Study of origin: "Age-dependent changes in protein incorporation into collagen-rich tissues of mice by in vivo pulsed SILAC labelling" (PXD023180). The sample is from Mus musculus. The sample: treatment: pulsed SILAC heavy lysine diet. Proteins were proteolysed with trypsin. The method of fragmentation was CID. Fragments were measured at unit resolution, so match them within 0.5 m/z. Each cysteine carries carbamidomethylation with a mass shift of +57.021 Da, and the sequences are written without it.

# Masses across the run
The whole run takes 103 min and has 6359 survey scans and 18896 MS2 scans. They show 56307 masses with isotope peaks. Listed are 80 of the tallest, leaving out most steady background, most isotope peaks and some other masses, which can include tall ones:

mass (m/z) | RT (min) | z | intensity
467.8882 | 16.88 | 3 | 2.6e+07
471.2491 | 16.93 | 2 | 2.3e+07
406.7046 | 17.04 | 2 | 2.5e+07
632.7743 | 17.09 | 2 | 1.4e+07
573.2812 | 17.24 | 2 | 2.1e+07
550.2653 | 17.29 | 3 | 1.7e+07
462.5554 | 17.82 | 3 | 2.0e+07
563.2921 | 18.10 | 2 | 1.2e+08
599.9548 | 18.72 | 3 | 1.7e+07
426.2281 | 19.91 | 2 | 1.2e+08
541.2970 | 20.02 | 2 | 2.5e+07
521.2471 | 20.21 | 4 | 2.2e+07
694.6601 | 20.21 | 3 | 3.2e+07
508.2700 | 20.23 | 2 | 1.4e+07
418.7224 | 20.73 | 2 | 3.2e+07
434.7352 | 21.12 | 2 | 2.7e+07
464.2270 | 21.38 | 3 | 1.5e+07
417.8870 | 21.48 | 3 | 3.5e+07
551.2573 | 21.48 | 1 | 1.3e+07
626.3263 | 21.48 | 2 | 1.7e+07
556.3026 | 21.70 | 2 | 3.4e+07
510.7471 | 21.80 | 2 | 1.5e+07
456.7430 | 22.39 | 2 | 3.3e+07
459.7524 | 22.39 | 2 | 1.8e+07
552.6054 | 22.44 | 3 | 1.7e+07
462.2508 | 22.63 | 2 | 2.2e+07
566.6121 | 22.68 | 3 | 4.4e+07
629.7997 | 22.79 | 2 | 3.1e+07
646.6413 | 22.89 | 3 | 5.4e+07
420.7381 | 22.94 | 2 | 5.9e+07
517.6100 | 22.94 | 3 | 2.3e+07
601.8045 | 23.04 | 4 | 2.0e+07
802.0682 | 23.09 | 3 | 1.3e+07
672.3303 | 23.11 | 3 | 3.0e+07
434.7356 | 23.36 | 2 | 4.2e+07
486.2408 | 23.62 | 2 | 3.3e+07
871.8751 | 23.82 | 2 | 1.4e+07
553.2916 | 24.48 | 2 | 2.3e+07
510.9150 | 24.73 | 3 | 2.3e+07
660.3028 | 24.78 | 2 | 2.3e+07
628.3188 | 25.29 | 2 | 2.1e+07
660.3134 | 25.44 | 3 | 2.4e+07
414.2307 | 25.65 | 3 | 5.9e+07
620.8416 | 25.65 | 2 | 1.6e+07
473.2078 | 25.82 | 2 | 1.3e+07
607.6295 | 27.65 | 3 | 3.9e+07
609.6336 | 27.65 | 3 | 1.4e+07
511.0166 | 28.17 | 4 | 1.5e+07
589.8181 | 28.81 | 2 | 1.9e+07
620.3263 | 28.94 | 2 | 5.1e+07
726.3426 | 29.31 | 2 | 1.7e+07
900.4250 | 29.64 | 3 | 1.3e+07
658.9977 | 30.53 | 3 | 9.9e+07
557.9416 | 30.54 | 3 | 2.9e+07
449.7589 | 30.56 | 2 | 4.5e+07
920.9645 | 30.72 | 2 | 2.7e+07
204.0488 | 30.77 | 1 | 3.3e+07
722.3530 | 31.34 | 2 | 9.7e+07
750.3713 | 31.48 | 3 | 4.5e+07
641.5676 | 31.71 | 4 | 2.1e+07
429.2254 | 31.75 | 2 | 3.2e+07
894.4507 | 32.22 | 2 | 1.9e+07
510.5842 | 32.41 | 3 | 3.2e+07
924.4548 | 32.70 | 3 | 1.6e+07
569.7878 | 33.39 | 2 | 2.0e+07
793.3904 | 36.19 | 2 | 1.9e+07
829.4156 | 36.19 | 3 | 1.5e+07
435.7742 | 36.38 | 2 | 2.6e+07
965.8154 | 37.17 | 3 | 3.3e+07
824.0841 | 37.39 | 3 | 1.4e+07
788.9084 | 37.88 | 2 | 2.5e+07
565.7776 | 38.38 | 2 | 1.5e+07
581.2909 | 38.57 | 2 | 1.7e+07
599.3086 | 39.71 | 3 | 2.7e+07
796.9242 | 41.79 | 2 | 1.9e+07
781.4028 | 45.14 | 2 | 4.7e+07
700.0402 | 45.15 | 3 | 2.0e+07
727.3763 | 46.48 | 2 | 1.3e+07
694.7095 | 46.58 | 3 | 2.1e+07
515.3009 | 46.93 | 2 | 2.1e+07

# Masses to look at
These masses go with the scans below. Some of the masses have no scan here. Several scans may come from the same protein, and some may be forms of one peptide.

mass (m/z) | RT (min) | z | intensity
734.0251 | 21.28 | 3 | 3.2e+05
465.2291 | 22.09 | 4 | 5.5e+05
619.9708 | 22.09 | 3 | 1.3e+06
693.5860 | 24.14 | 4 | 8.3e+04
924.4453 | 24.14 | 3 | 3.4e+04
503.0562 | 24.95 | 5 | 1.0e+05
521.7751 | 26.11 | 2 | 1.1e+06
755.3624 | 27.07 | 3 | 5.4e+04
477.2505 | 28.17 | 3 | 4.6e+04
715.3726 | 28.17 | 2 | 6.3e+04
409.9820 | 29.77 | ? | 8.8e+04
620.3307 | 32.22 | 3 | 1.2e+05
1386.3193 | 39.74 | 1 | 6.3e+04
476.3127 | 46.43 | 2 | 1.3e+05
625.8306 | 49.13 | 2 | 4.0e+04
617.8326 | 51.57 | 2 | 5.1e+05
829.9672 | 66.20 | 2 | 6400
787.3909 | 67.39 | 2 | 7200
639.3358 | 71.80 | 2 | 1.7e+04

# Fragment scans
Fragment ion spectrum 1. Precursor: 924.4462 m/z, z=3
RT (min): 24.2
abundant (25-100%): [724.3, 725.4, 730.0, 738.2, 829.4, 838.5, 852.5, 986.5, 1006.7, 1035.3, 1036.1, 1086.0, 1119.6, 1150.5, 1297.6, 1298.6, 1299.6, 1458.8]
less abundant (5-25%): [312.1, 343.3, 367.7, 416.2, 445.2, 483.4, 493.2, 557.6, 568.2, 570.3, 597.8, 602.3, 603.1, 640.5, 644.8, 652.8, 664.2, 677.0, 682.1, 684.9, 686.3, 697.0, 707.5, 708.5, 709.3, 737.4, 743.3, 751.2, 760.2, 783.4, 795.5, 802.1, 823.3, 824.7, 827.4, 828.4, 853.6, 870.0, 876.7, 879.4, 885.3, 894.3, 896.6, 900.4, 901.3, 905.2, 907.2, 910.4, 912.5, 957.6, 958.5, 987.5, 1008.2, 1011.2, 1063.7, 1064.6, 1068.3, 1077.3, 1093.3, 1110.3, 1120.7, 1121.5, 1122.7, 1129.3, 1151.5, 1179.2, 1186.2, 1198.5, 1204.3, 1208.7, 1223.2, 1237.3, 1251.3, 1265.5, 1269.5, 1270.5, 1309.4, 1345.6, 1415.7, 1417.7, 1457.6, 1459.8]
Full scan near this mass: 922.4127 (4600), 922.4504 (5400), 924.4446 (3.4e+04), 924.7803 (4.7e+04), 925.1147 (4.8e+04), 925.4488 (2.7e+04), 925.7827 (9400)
Proposed peptides:
#1 SGDRGETGPAGPSGAP[+15.9949]GPAGARGAP[+15.9949]GPQGPR, 0.40
#2 SGDRGETGPAGPSGAP[+15.9949]GPAGARGAPGP[+15.9949]QGPR, 0.20
#3 SGDRGETGPAGPSGAP[+15.9949]GPAGARGAPGPQGP[+15.9949]R, 0.15
Positional isomers that this scan does not fully resolve.
Source protein: Collagen alpha-1(III) chain (Col3a1, P08121), if the peptide is right
Fragment annotation, taking the likeliest candidate: [(724.3, "y7"), (795.5, "y8 +A"), (852.5, "y9 +G"), (738.2, "y16 2+"), (802.1, "y18 2+ +GA"), (1006.7, "y23 2+"), (1035.3, "y24 2+ +G"), (1086.0, "y25 2+ +T"), (416.2, "b4"), (602.3, "b6 +GE"), (760.2, "b8 +TG"), (493.2, "b11 2+ +PAG"), (1297.6, "b15"), (686.3, "b7-NH3"), (743.3, "b8-NH3"), (910.4, "b10-H2O"), (725.4, "b17-H2O 2+"), (853.6, "y9 isotope"), (1298.6, "b15 isotope")]

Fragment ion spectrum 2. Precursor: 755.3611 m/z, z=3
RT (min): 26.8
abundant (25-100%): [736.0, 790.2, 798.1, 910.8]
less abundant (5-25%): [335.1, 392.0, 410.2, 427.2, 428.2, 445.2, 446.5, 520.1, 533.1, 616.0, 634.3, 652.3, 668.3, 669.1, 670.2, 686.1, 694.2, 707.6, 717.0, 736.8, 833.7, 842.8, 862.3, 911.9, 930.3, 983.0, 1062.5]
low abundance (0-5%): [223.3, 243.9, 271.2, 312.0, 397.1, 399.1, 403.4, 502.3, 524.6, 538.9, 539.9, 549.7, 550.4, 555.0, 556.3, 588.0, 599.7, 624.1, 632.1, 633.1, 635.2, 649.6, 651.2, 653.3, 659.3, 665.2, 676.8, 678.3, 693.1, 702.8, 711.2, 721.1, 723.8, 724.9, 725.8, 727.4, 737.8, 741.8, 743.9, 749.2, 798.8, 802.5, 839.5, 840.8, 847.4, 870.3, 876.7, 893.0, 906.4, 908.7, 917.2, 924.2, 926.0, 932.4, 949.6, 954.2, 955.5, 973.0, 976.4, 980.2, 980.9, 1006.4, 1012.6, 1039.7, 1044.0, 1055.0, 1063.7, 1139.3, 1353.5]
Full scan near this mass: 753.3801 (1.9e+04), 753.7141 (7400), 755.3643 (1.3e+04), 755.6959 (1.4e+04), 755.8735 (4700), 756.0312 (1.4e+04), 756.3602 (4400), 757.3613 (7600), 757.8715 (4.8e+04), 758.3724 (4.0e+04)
Proposed peptides:
#1 GENGSPGAP[+15.9949]GAPGHP[+15.9949]GPPGPVGPSGK, 0.25
#2 GENGSPGAPGAP[+15.9949]GHP[+15.9949]GPPGPVGPSGK, 0.15
#3 GENGSPGAP[+15.9949]GAPGHPGPP[+15.9949]GPVGPSGK, 0.10
#4 GENGSPGAPGAP[+15.9949]GHPGPP[+15.9949]GPVGPSGK, 0.05
Positional isomers that this scan does not fully resolve.
Source protein: Collagen alpha-1(III) chain (Col3a1, P08121), if the peptide is right
Fragment annotation, taking the likeliest candidate: [(949.6, "y11"), (1062.5, "y12 +P[+15.9949]"), (798.1, "y18 2+"), (862.3, "y20 2+ +GA"), (669.1, "y15-NH3 2+"), (427.2, "y5-H2O or b5-H2O"), (428.2, "y5-NH3 or b5-NH3"), (445.2, "y5 or b5"), (910.8, "y21 2+ or b21 2+"), (1063.7, "y12 isotope")]

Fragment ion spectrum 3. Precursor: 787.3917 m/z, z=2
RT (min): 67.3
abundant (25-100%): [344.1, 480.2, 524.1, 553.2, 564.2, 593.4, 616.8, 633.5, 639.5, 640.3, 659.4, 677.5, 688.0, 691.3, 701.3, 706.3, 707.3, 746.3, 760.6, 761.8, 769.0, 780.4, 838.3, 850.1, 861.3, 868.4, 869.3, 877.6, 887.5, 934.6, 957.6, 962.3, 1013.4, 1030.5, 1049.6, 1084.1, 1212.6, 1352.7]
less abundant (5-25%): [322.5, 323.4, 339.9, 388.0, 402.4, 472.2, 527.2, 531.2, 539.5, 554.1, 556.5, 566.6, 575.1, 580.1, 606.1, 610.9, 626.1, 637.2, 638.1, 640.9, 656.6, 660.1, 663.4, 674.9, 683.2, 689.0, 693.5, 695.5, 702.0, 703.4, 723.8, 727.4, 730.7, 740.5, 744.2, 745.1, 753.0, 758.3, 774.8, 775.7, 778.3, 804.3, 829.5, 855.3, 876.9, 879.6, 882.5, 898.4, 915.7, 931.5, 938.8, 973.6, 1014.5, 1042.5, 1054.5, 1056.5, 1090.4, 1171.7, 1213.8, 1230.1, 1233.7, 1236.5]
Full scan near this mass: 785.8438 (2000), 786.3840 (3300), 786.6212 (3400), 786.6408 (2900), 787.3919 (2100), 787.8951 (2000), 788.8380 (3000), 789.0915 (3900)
Proposed peptides:
#1 M[+15.9949]LTYDPMLLFTGR, 0.90
Source protein: All-trans-retinol dehydrogenase [NAD(+)] ADH7 (Adh7, Q64437)
Fragment annotation: [(480.2, "y4"), (593.4, "y5 +L"), (706.3, "y6 +L"), (934.6, "y8 +PM"), (1049.6, "y9 +D"), (1212.6, "y10 +Y"), (640.3, "b5"), (868.4, "b7 +PM"), (344.1, "b3-H2O"), (778.3, "parent-H2O 2+")]

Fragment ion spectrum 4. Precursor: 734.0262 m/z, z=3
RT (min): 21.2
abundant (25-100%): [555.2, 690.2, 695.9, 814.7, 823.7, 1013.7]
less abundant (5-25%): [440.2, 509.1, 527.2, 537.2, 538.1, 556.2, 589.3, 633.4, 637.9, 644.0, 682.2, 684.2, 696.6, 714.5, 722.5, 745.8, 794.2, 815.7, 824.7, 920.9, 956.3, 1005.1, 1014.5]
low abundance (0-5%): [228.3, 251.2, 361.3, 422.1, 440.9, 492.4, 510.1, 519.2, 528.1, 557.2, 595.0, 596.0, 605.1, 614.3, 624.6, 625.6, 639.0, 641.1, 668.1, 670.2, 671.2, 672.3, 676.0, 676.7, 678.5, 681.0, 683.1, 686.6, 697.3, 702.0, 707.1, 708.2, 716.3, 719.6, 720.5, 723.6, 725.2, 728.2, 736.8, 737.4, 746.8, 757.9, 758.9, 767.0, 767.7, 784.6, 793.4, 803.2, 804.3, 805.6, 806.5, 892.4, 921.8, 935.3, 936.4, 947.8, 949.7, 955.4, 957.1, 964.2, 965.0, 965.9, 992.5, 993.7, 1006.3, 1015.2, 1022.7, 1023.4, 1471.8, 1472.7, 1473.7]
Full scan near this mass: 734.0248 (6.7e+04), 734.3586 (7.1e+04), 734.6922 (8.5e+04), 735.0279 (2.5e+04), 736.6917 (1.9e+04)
Proposed peptides:
#1 DGTSGHP[+15.9949]GPIGPP[+15.9949]GPRGNRGER, 0.75
Source protein: Collagen alpha-1(III) chain (Col3a1, P08121), if the peptide is right
Fragment annotation: [(690.2, "y13 2+"), (823.7, "y16 2+ +P[+15.9949]GP"), (964.2, "y19 2+ +SGH"), (695.9, "y21 3+ +GT"), (555.2, "b6"), (725.2, "b8 +P[+15.9949]G"), (935.3, "b10 +PI"), (992.5, "b11 +G"), (1013.7, "b21 2+"), (814.7, "y16-H2O 2+"), (537.2, "b6-H2O"), (527.2, "a6"), (556.2, "b6 isotope"), (936.4, "b10 isotope"), (993.7, "b11 isotope")]

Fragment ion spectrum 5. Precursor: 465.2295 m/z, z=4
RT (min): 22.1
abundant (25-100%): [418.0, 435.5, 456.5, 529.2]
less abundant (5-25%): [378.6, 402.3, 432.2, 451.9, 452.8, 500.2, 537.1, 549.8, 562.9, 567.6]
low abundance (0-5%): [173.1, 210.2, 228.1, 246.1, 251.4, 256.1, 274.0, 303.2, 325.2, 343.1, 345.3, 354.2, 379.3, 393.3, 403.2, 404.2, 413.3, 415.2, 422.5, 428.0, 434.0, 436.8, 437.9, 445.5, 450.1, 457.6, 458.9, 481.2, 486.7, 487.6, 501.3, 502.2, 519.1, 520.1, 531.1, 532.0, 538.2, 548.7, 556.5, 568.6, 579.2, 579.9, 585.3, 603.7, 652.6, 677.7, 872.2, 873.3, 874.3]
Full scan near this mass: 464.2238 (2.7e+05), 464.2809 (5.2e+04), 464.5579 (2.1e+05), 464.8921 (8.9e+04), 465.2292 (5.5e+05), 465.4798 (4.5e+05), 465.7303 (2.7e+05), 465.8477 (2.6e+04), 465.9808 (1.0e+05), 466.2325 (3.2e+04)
Proposed peptides:
#1 DGTSGHP[+15.9949]GPIGPP[+15.9949]GPRGNR, 0.45
Source protein: Collagen alpha-1(III) chain (Col3a1, P08121), if the peptide is right
Fragment annotation: [(434.0, "y8 2+"), (519.1, "y10 2+ +IG"), (567.6, "y11 2+ +P"), (652.6, "y13 2+ +P[+15.9949]G"), (435.5, "y13 3+"), (500.2, "y15 3+ +GH"), (529.2, "y16 3+ +S"), (562.9, "y17 3+ +T"), (274.0, "b3 +DGT"), (418.0, "b5 +SG"), (537.1, "b6-H2O or b12-NH3 2+")]

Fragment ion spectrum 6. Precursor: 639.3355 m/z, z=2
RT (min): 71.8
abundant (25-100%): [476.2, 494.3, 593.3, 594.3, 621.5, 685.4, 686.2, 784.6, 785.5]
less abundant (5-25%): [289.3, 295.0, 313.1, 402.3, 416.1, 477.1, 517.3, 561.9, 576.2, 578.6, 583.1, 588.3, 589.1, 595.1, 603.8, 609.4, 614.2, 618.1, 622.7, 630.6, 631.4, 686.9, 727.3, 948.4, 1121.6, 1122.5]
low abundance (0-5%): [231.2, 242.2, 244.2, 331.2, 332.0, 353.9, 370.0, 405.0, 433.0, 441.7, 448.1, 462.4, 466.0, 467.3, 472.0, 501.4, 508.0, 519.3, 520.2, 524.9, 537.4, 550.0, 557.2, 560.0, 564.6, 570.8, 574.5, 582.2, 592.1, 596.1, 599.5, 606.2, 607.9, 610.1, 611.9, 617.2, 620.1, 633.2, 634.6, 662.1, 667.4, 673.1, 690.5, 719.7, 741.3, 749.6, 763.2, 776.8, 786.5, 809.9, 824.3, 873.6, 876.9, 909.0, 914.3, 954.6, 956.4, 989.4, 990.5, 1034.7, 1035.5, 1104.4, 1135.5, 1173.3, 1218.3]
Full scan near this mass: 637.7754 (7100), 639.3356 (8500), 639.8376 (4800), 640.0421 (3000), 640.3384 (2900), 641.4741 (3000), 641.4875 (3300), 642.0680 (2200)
Proposed peptides:
#1 [+43.0058]-ISSYVPWINR, 0.90
Source protein: Mast cell protease 4 (Mcpt4, Q3UN88)
Fragment annotation: [(289.3, "y2 +NR"), (402.3, "y3 +I"), (588.3, "y4 +W"), (685.4, "y5 +P"), (784.6, "y6 +V"), (1121.6, "y9 +SSY"), (244.2, "b2 +[+43.0058]-IS"), (331.2, "b3 +S"), (494.3, "b4 +Y"), (593.3, "b5 +V"), (690.5, "b6 +P"), (989.4, "b8 +WI"), (313.1, "b3-H2O"), (476.2, "b4-H2O"), (630.6, "parent-H2O 2+"), (477.1, "b4-H2O isotope"), (594.3, "b5 isotope"), (686.2, "y5 isotope"), (785.5, "y6 isotope")]

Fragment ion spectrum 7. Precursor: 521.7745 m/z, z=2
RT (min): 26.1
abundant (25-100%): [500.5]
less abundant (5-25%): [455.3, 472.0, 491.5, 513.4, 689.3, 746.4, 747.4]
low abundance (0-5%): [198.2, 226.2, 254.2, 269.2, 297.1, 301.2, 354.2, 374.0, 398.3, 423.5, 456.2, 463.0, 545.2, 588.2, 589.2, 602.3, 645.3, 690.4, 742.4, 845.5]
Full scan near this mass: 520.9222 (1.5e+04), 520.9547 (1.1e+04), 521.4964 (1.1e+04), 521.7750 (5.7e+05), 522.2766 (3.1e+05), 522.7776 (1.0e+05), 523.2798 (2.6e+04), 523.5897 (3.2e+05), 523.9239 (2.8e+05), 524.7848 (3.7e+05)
Proposed peptides:
#1 [+43.0058]-GPVGPHGPPGK, 0.85
Source protein: Collagen alpha-1(III) chain (Col3a1, P08121)
Fragment annotation: [(301.2, "y3 +PGK"), (398.3, "y4 +P"), (455.3, "y5 +G"), (689.3, "y7 +PH"), (746.4, "y8 +G"), (374.0, "y8 2+"), (472.0, "y10 2+ +PV"), (297.1, "b3 +[+43.0058]-GPV"), (354.2, "b4 +G"), (588.2, "b6 +PH"), (645.3, "b7 +G"), (742.4, "b8 +P"), (269.2, "a3"), (456.2, "y5 isotope"), (589.2, "b6 isotope"), (690.4, "y7 isotope"), (747.4, "y8 isotope")]

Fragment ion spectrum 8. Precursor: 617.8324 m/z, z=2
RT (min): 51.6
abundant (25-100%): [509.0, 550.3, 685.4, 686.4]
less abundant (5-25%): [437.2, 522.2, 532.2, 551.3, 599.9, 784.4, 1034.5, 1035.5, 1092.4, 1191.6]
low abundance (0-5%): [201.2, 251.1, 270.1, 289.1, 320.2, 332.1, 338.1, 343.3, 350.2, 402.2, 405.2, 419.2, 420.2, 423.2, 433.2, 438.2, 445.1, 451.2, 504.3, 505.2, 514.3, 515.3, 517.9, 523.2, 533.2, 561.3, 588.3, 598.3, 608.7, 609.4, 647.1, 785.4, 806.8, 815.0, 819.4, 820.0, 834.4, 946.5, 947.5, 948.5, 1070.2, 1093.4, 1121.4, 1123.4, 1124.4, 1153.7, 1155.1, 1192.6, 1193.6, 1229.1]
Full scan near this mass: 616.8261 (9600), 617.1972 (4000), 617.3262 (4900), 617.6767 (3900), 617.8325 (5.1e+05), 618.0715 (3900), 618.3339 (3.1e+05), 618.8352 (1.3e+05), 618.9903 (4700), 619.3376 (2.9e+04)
Compared with scan 6, the neutral mass is about 43.01 Da lighter. Recurring here: that scan's y2, y3, y5 and y6. Shifted by that mass: that scan's b4 to 451.2, b5 to 550.3.
Proposed peptides:
#1 ISSYVPWINR, 0.99
Source protein: Mast cell protease 4 (Mcpt4, Q3UN88)
Fragment annotation: [(289.1, "y2 +NR"), (402.2, "y3 +I"), (685.4, "y5 +PW"), (784.4, "y6 +V"), (947.5, "y7 +Y"), (1034.5, "y8 +S"), (517.9, "y8 2+"), (451.2, "b4"), (550.3, "b5 +V"), (509.0, "y8-H2O 2+"), (433.2, "b4-H2O"), (532.2, "b5-H2O"), (522.2, "a5"), (533.2, "b5-H2O isotope"), (551.3, "b5 isotope"), (686.4, "y5 isotope"), (785.4, "y6 isotope"), (948.5, "y7 isotope"), (1035.5, "y8 isotope")]

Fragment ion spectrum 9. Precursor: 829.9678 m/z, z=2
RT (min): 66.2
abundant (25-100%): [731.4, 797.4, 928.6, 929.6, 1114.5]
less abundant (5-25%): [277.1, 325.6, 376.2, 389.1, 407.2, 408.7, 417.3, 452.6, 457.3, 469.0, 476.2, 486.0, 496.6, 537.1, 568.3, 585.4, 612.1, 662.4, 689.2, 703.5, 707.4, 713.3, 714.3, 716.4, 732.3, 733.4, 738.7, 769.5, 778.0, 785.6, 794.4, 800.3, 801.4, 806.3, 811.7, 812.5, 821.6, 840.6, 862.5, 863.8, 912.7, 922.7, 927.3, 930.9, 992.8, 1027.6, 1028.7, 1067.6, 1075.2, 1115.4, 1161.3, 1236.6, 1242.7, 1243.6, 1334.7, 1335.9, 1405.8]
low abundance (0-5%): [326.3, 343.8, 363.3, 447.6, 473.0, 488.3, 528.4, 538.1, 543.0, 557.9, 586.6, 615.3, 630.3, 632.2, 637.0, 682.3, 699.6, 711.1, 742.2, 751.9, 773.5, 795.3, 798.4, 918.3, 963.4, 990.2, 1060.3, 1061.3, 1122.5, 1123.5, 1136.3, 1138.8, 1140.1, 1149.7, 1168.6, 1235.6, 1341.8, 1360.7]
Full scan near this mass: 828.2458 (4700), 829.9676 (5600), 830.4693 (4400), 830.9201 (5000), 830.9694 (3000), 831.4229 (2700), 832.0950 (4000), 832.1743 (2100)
Proposed peptides:
#1 GIFVQSVMPYLVATK[+6.0201], 0.99
Source protein: Very-long-chain 3-oxoacyl-CoA reductase (Hsd17b12, O70503)
Fragment annotation: [(537.1, "y5"), (797.4, "y7 +PY"), (928.6, "y8 +M"), (1027.6, "y9 +V"), (1114.5, "y10 +S"), (1242.7, "y11 +Q"), (1341.8, "y12 +V"), (417.3, "b4"), (632.2, "b6 +QS"), (731.4, "b7 +V"), (862.5, "b8 +M"), (1122.5, "b10 +PY"), (1235.6, "b11 +L"), (1334.7, "b12 +V"), (1405.8, "b13 +A"), (662.4, "y12-H2O 2+"), (528.4, "b5-NH3"), (615.3, "b6-NH3"), (713.3, "b7-H2O"), (538.1, "y5 isotope"), (798.4, "y7 isotope"), (929.6, "y8 isotope"), (1115.4, "y10 isotope"), (1243.6, "y11 isotope")]

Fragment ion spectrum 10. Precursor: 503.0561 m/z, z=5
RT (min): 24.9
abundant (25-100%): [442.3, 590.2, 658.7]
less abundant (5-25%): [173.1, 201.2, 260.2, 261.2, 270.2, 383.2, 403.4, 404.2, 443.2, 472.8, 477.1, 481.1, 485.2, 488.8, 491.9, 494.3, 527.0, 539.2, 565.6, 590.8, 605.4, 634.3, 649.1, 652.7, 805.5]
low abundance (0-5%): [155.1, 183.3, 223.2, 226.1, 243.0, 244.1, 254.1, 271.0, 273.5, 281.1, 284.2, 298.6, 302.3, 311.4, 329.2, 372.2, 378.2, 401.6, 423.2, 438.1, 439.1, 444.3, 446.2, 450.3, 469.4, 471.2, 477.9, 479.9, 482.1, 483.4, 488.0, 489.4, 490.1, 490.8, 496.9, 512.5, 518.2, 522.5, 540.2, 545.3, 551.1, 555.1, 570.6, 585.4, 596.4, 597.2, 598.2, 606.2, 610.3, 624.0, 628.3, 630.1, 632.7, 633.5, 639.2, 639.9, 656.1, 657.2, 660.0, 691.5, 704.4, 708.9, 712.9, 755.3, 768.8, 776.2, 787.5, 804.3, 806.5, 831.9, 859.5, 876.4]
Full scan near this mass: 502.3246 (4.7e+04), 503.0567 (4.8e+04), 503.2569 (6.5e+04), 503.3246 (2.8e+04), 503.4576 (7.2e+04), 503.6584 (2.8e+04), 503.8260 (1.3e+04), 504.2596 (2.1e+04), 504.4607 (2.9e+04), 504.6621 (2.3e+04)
Proposed peptides:
#1 GPVGPHGPP[+15.9949]GKDGTSGHPGPIGPP[+15.9949]GPR, 0.35
#2 GPVGPHGPPGKDGTSGHP[+15.9949]GPIGPP[+15.9949]GPR, 0.30
Positional isomers that this scan does not fully resolve.
Source protein: Collagen alpha-1(III) chain (Col3a1, P08121), if the peptide is right
Fragment annotation, taking the likeliest candidate: [(329.2, "y3 +GPR"), (442.3, "y4 +P[+15.9949]"), (539.2, "y5 +P"), (270.2, "y5 2+"), (596.4, "y6 +G"), (481.1, "y10 2+"), (605.4, "y19 3+"), (155.1, "b2 +GP"), (545.3, "b6"), (658.7, "b22 3+"), (443.2, "y4 isotope"), (540.2, "y5 isotope")]

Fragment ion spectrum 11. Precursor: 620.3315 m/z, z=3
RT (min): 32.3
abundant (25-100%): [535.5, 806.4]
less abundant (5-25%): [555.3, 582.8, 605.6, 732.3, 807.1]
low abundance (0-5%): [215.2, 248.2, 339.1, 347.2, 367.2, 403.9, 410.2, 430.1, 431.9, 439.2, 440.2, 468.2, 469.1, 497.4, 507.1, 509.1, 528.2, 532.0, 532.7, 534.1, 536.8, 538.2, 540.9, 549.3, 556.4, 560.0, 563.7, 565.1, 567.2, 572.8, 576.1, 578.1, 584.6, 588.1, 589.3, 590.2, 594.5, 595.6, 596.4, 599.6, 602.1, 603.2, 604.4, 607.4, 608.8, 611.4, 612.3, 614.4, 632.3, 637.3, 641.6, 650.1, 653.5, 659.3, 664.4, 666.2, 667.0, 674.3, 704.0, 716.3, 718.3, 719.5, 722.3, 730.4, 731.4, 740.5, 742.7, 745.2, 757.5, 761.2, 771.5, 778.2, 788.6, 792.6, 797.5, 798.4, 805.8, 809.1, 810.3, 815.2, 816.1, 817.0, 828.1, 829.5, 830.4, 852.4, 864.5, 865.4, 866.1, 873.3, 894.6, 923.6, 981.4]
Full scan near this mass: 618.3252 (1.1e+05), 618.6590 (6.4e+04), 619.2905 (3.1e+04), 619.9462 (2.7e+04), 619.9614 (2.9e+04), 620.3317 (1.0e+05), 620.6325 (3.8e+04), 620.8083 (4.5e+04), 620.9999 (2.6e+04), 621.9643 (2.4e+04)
Proposed peptides:
#1 LK[+6.0201]GTEDEVEK[+6.0201]YSESVK[+6.0201], 0.99
Source protein: Tropomyosin beta chain (Tpm2, P58774)
Fragment annotation: [(339.1, "y3 +SVK[+6.0201]"), (555.3, "y5 +SE"), (718.3, "y6 +Y"), (540.9, "y9 2+ +VEK[+6.0201]"), (806.4, "y14 2+"), (248.2, "b2 +LK[+6.0201]"), (535.5, "b5 +GTE"), (556.4, "y5 isotope")]

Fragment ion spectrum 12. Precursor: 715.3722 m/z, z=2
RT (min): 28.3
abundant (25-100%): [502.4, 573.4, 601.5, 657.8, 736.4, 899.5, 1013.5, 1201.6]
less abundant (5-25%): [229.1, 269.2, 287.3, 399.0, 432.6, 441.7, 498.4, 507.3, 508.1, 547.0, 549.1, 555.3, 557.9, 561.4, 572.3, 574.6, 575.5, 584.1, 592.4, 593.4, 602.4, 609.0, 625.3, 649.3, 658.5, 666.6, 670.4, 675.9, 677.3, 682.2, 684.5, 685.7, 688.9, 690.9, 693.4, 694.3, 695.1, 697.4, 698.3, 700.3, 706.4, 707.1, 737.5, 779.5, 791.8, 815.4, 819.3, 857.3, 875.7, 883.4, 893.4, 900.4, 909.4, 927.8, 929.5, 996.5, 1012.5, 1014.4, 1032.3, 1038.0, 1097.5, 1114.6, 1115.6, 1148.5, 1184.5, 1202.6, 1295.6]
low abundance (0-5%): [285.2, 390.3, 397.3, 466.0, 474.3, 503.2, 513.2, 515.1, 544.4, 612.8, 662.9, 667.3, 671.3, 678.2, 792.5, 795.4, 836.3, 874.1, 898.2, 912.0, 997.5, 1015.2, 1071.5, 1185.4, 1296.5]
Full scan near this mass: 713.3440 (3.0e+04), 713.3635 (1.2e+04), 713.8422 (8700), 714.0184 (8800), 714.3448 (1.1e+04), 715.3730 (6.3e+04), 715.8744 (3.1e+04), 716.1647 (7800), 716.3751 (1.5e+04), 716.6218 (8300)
Proposed peptides:
#1 DISTNYYASQK[+6.0201]K[+6.0201], 0.99
Source protein: Endoplasmin (Hsp90b1, P08113)
Fragment annotation: [(287.3, "y2 +K[+6.0201]K[+6.0201]"), (502.4, "y4 +SQ"), (573.4, "y5 +A"), (736.4, "y6 +Y"), (899.5, "y7 +Y"), (1013.5, "y8 +N"), (507.3, "y8 2+"), (1114.6, "y9 +T"), (557.9, "y9 2+"), (1201.6, "y10 +S"), (601.5, "y10 2+"), (657.8, "y11 2+ +I"), (229.1, "b2 +DI"), (694.3, "b6"), (857.3, "b7 +Y"), (269.2, "y2-H2O"), (397.3, "y3-H2O"), (555.3, "y5-H2O"), (996.5, "y8-NH3"), (1097.5, "y9-NH3"), (1184.5, "y10-NH3"), (513.2, "b5-H2O"), (677.3, "b6-NH3"), (706.4, "parent-H2O 2+"), (574.6, "y5 isotope"), (695.1, "b6 isotope"), (737.5, "y6 isotope"), (900.4, "y7 isotope"), (1014.4, "y8 isotope"), (1115.6, "y9 isotope"), (1185.4, "y10-NH3 isotope"), (1202.6, "y10 isotope")]

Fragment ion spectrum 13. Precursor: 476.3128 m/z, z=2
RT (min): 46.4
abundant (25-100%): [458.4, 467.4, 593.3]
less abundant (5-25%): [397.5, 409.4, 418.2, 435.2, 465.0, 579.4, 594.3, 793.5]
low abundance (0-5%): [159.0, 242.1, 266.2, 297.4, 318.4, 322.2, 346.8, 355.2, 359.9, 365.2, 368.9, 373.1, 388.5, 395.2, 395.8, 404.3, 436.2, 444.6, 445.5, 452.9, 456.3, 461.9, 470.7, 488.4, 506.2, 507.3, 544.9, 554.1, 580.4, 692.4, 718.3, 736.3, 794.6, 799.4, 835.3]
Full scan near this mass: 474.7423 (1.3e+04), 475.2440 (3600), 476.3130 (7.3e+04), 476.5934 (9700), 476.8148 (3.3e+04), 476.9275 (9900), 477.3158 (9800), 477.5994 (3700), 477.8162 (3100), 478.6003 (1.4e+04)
Proposed peptides:
#1 GTTITLVLK[+6.0201], 0.99
Source protein: Endoplasmin (Hsp90b1, P08113)
Fragment annotation: [(266.2, "y2 +LK[+6.0201]"), (579.4, "y5 +TLV"), (692.4, "y6 +I"), (793.5, "y7 +T"), (397.5, "y7 2+"), (355.2, "b4-H2O"), (467.4, "parent-H2O 2+"), (580.4, "y5 isotope"), (794.6, "y7 isotope")]

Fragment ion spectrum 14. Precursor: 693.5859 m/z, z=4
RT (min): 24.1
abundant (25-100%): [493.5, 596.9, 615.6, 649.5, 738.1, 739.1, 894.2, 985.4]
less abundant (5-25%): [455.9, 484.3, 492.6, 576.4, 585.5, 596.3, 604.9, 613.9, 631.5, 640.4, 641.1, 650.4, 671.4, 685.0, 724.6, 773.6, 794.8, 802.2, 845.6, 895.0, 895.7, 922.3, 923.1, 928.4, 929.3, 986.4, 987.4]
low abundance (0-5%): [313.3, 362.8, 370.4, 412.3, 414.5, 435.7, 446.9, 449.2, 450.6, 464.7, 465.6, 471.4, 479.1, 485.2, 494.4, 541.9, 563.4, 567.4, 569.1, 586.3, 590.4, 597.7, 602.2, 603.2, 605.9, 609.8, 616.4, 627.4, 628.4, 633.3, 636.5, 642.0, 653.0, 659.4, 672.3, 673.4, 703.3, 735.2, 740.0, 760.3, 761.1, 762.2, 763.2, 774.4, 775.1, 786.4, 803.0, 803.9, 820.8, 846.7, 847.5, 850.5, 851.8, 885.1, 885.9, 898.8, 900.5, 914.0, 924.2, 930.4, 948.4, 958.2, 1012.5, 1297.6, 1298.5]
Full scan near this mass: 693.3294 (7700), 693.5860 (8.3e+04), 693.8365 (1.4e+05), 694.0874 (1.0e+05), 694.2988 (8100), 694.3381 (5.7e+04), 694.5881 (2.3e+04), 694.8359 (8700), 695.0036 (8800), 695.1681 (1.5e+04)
Proposed peptides: unknown

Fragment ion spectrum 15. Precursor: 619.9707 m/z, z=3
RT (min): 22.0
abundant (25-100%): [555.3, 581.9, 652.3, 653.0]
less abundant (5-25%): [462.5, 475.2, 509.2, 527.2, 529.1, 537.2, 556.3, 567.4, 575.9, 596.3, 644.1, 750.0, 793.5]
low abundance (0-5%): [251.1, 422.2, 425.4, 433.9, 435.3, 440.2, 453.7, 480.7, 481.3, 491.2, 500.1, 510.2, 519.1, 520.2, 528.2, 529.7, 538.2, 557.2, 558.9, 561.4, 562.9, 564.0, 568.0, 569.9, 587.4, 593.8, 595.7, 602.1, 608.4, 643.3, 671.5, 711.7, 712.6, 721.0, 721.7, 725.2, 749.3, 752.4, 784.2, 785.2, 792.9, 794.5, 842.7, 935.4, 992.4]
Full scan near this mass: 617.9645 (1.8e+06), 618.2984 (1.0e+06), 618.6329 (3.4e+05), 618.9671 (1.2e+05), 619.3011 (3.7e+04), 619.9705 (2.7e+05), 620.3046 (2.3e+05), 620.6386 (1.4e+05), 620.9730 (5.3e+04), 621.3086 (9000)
Proposed peptides:
#1 DGTSGHP[+15.9949]GPIGPP[+15.9949]GPRGNR, 0.65
#2 DGTSGHP[+15.9949]GPIGPPGP[+15.9949]RGNR, 0.05
Positional isomers that this scan does not fully resolve.
Source protein: Collagen alpha-1(III) chain (Col3a1, P08121), if the peptide is right
Fragment annotation, taking the likeliest candidate: [(433.9, "y8 2+"), (462.5, "y9 2+ +G"), (519.1, "y10 2+ +I"), (567.4, "y11 2+ +P"), (652.3, "y13 2+ +P[+15.9949]G"), (721.0, "y14 2+ +H"), (749.3, "y15 2+ +G"), (792.9, "y16 2+ +S"), (581.9, "y18 3+ +GT"), (555.3, "b6"), (644.1, "y13-NH3 2+"), (575.9, "y18-H2O 3+"), (537.2, "b6-H2O"), (527.2, "a6"), (538.2, "b6-H2O isotope"), (556.3, "b6 isotope")]

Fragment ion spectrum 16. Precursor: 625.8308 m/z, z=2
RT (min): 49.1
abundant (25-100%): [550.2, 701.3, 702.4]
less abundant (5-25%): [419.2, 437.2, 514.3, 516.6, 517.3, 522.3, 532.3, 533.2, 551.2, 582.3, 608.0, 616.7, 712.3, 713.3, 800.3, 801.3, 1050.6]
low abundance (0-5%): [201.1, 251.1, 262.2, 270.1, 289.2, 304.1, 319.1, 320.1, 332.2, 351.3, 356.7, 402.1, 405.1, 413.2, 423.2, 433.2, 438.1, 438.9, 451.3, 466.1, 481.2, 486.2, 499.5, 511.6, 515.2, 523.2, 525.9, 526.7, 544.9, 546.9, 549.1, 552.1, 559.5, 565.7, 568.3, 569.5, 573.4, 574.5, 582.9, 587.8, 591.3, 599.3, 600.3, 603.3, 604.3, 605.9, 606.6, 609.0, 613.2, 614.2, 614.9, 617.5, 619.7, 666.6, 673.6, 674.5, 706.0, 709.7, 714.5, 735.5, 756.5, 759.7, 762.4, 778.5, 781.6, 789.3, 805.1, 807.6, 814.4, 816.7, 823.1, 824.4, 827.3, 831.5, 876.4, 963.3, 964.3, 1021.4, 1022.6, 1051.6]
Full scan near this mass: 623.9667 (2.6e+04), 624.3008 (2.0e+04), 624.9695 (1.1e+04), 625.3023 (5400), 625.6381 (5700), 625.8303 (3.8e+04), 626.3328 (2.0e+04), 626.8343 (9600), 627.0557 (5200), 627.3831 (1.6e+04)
Proposed peptides:
#1 ISSYVPW[+15.9949]INR, 0.45
#2 ISSYVP[+15.9949]WINR, 0.25
Positional isomers that this scan does not fully resolve.
Source protein: Mast cell protease 4 (Mcpt4, Q3UN88), if the peptide is right
Fragment annotation, taking the likeliest candidate: [(289.2, "y2 +NR"), (604.3, "y4 +W[+15.9949]I"), (701.3, "y5 +P"), (800.3, "y6 +V"), (1050.6, "y8 +SY"), (201.1, "b2 +IS"), (550.2, "b5 +SYV"), (516.6, "y8-H2O 2+"), (270.1, "b3-H2O"), (433.2, "b4-H2O"), (532.3, "b5-H2O"), (423.2, "a4"), (522.3, "a5"), (533.2, "b5-H2O isotope"), (551.2, "b5 isotope"), (702.4, "y5 isotope"), (801.3, "y6 isotope"), (1051.6, "y8 isotope")]

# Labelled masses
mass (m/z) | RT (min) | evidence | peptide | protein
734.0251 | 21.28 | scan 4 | DGTSGHP[+15.9949]GPIGPP[+15.9949]GPRGNRGER (uncertain) | Col3a1, if the peptide is right
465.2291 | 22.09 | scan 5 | DGTSGHP[+15.9949]GPIGPP[+15.9949]GPRGNR (only a guess) | Col3a1, if the peptide is right
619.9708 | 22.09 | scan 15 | DGTSGHP[+15.9949]GPIGPP[+15.9949]GPRGNR (uncertain) | Col3a1, if the peptide is right
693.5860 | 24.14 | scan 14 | unassigned | -
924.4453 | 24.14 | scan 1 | SGDRGETGPAGPSGAP[+15.9949]GPAGARGAP[+15.9949]GPQGPR (only a guess) | Col3a1, if the peptide is right
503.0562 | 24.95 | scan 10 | GPVGPHGPP[+15.9949]GKDGTSGHPGPIGPP[+15.9949]GPR (only a guess) | Col3a1, if the peptide is right
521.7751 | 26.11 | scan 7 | [+43.0058]-GPVGPHGPPGK | Col3a1
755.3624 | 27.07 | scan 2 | GENGSPGAP[+15.9949]GAPGHP[+15.9949]GPPGPVGPSGK (only a guess) | Col3a1, if the peptide is right
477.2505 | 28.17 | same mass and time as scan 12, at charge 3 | DISTNYYASQK[+6.0201]K[+6.0201] | Hsp90b1
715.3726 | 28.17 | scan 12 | DISTNYYASQK[+6.0201]K[+6.0201] | Hsp90b1
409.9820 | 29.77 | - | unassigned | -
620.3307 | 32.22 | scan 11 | LK[+6.0201]GTEDEVEK[+6.0201]YSESVK[+6.0201] | Tpm2
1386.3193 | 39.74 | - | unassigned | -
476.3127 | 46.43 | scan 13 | GTTITLVLK[+6.0201] | Hsp90b1
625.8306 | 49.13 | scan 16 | ISSYVPW[+15.9949]INR (only a guess) | Mcpt4, if the peptide is right
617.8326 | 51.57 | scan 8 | ISSYVPWINR | Mcpt4
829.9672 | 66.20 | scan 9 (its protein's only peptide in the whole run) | GIFVQSVMPYLVATK[+6.0201] | Hsd17b12 (rests on one peptide)
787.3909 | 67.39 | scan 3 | M[+15.9949]LTYDPMLLFTGR | Adh7
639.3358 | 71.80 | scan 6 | [+43.0058]-ISSYVPWINR | Mcpt4

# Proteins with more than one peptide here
- Scans 12 and 13: 2 peptides of Endoplasmin (Hsp90b1, P08113). These scans cover residues 244-252 and 672-683 of its 802 residues.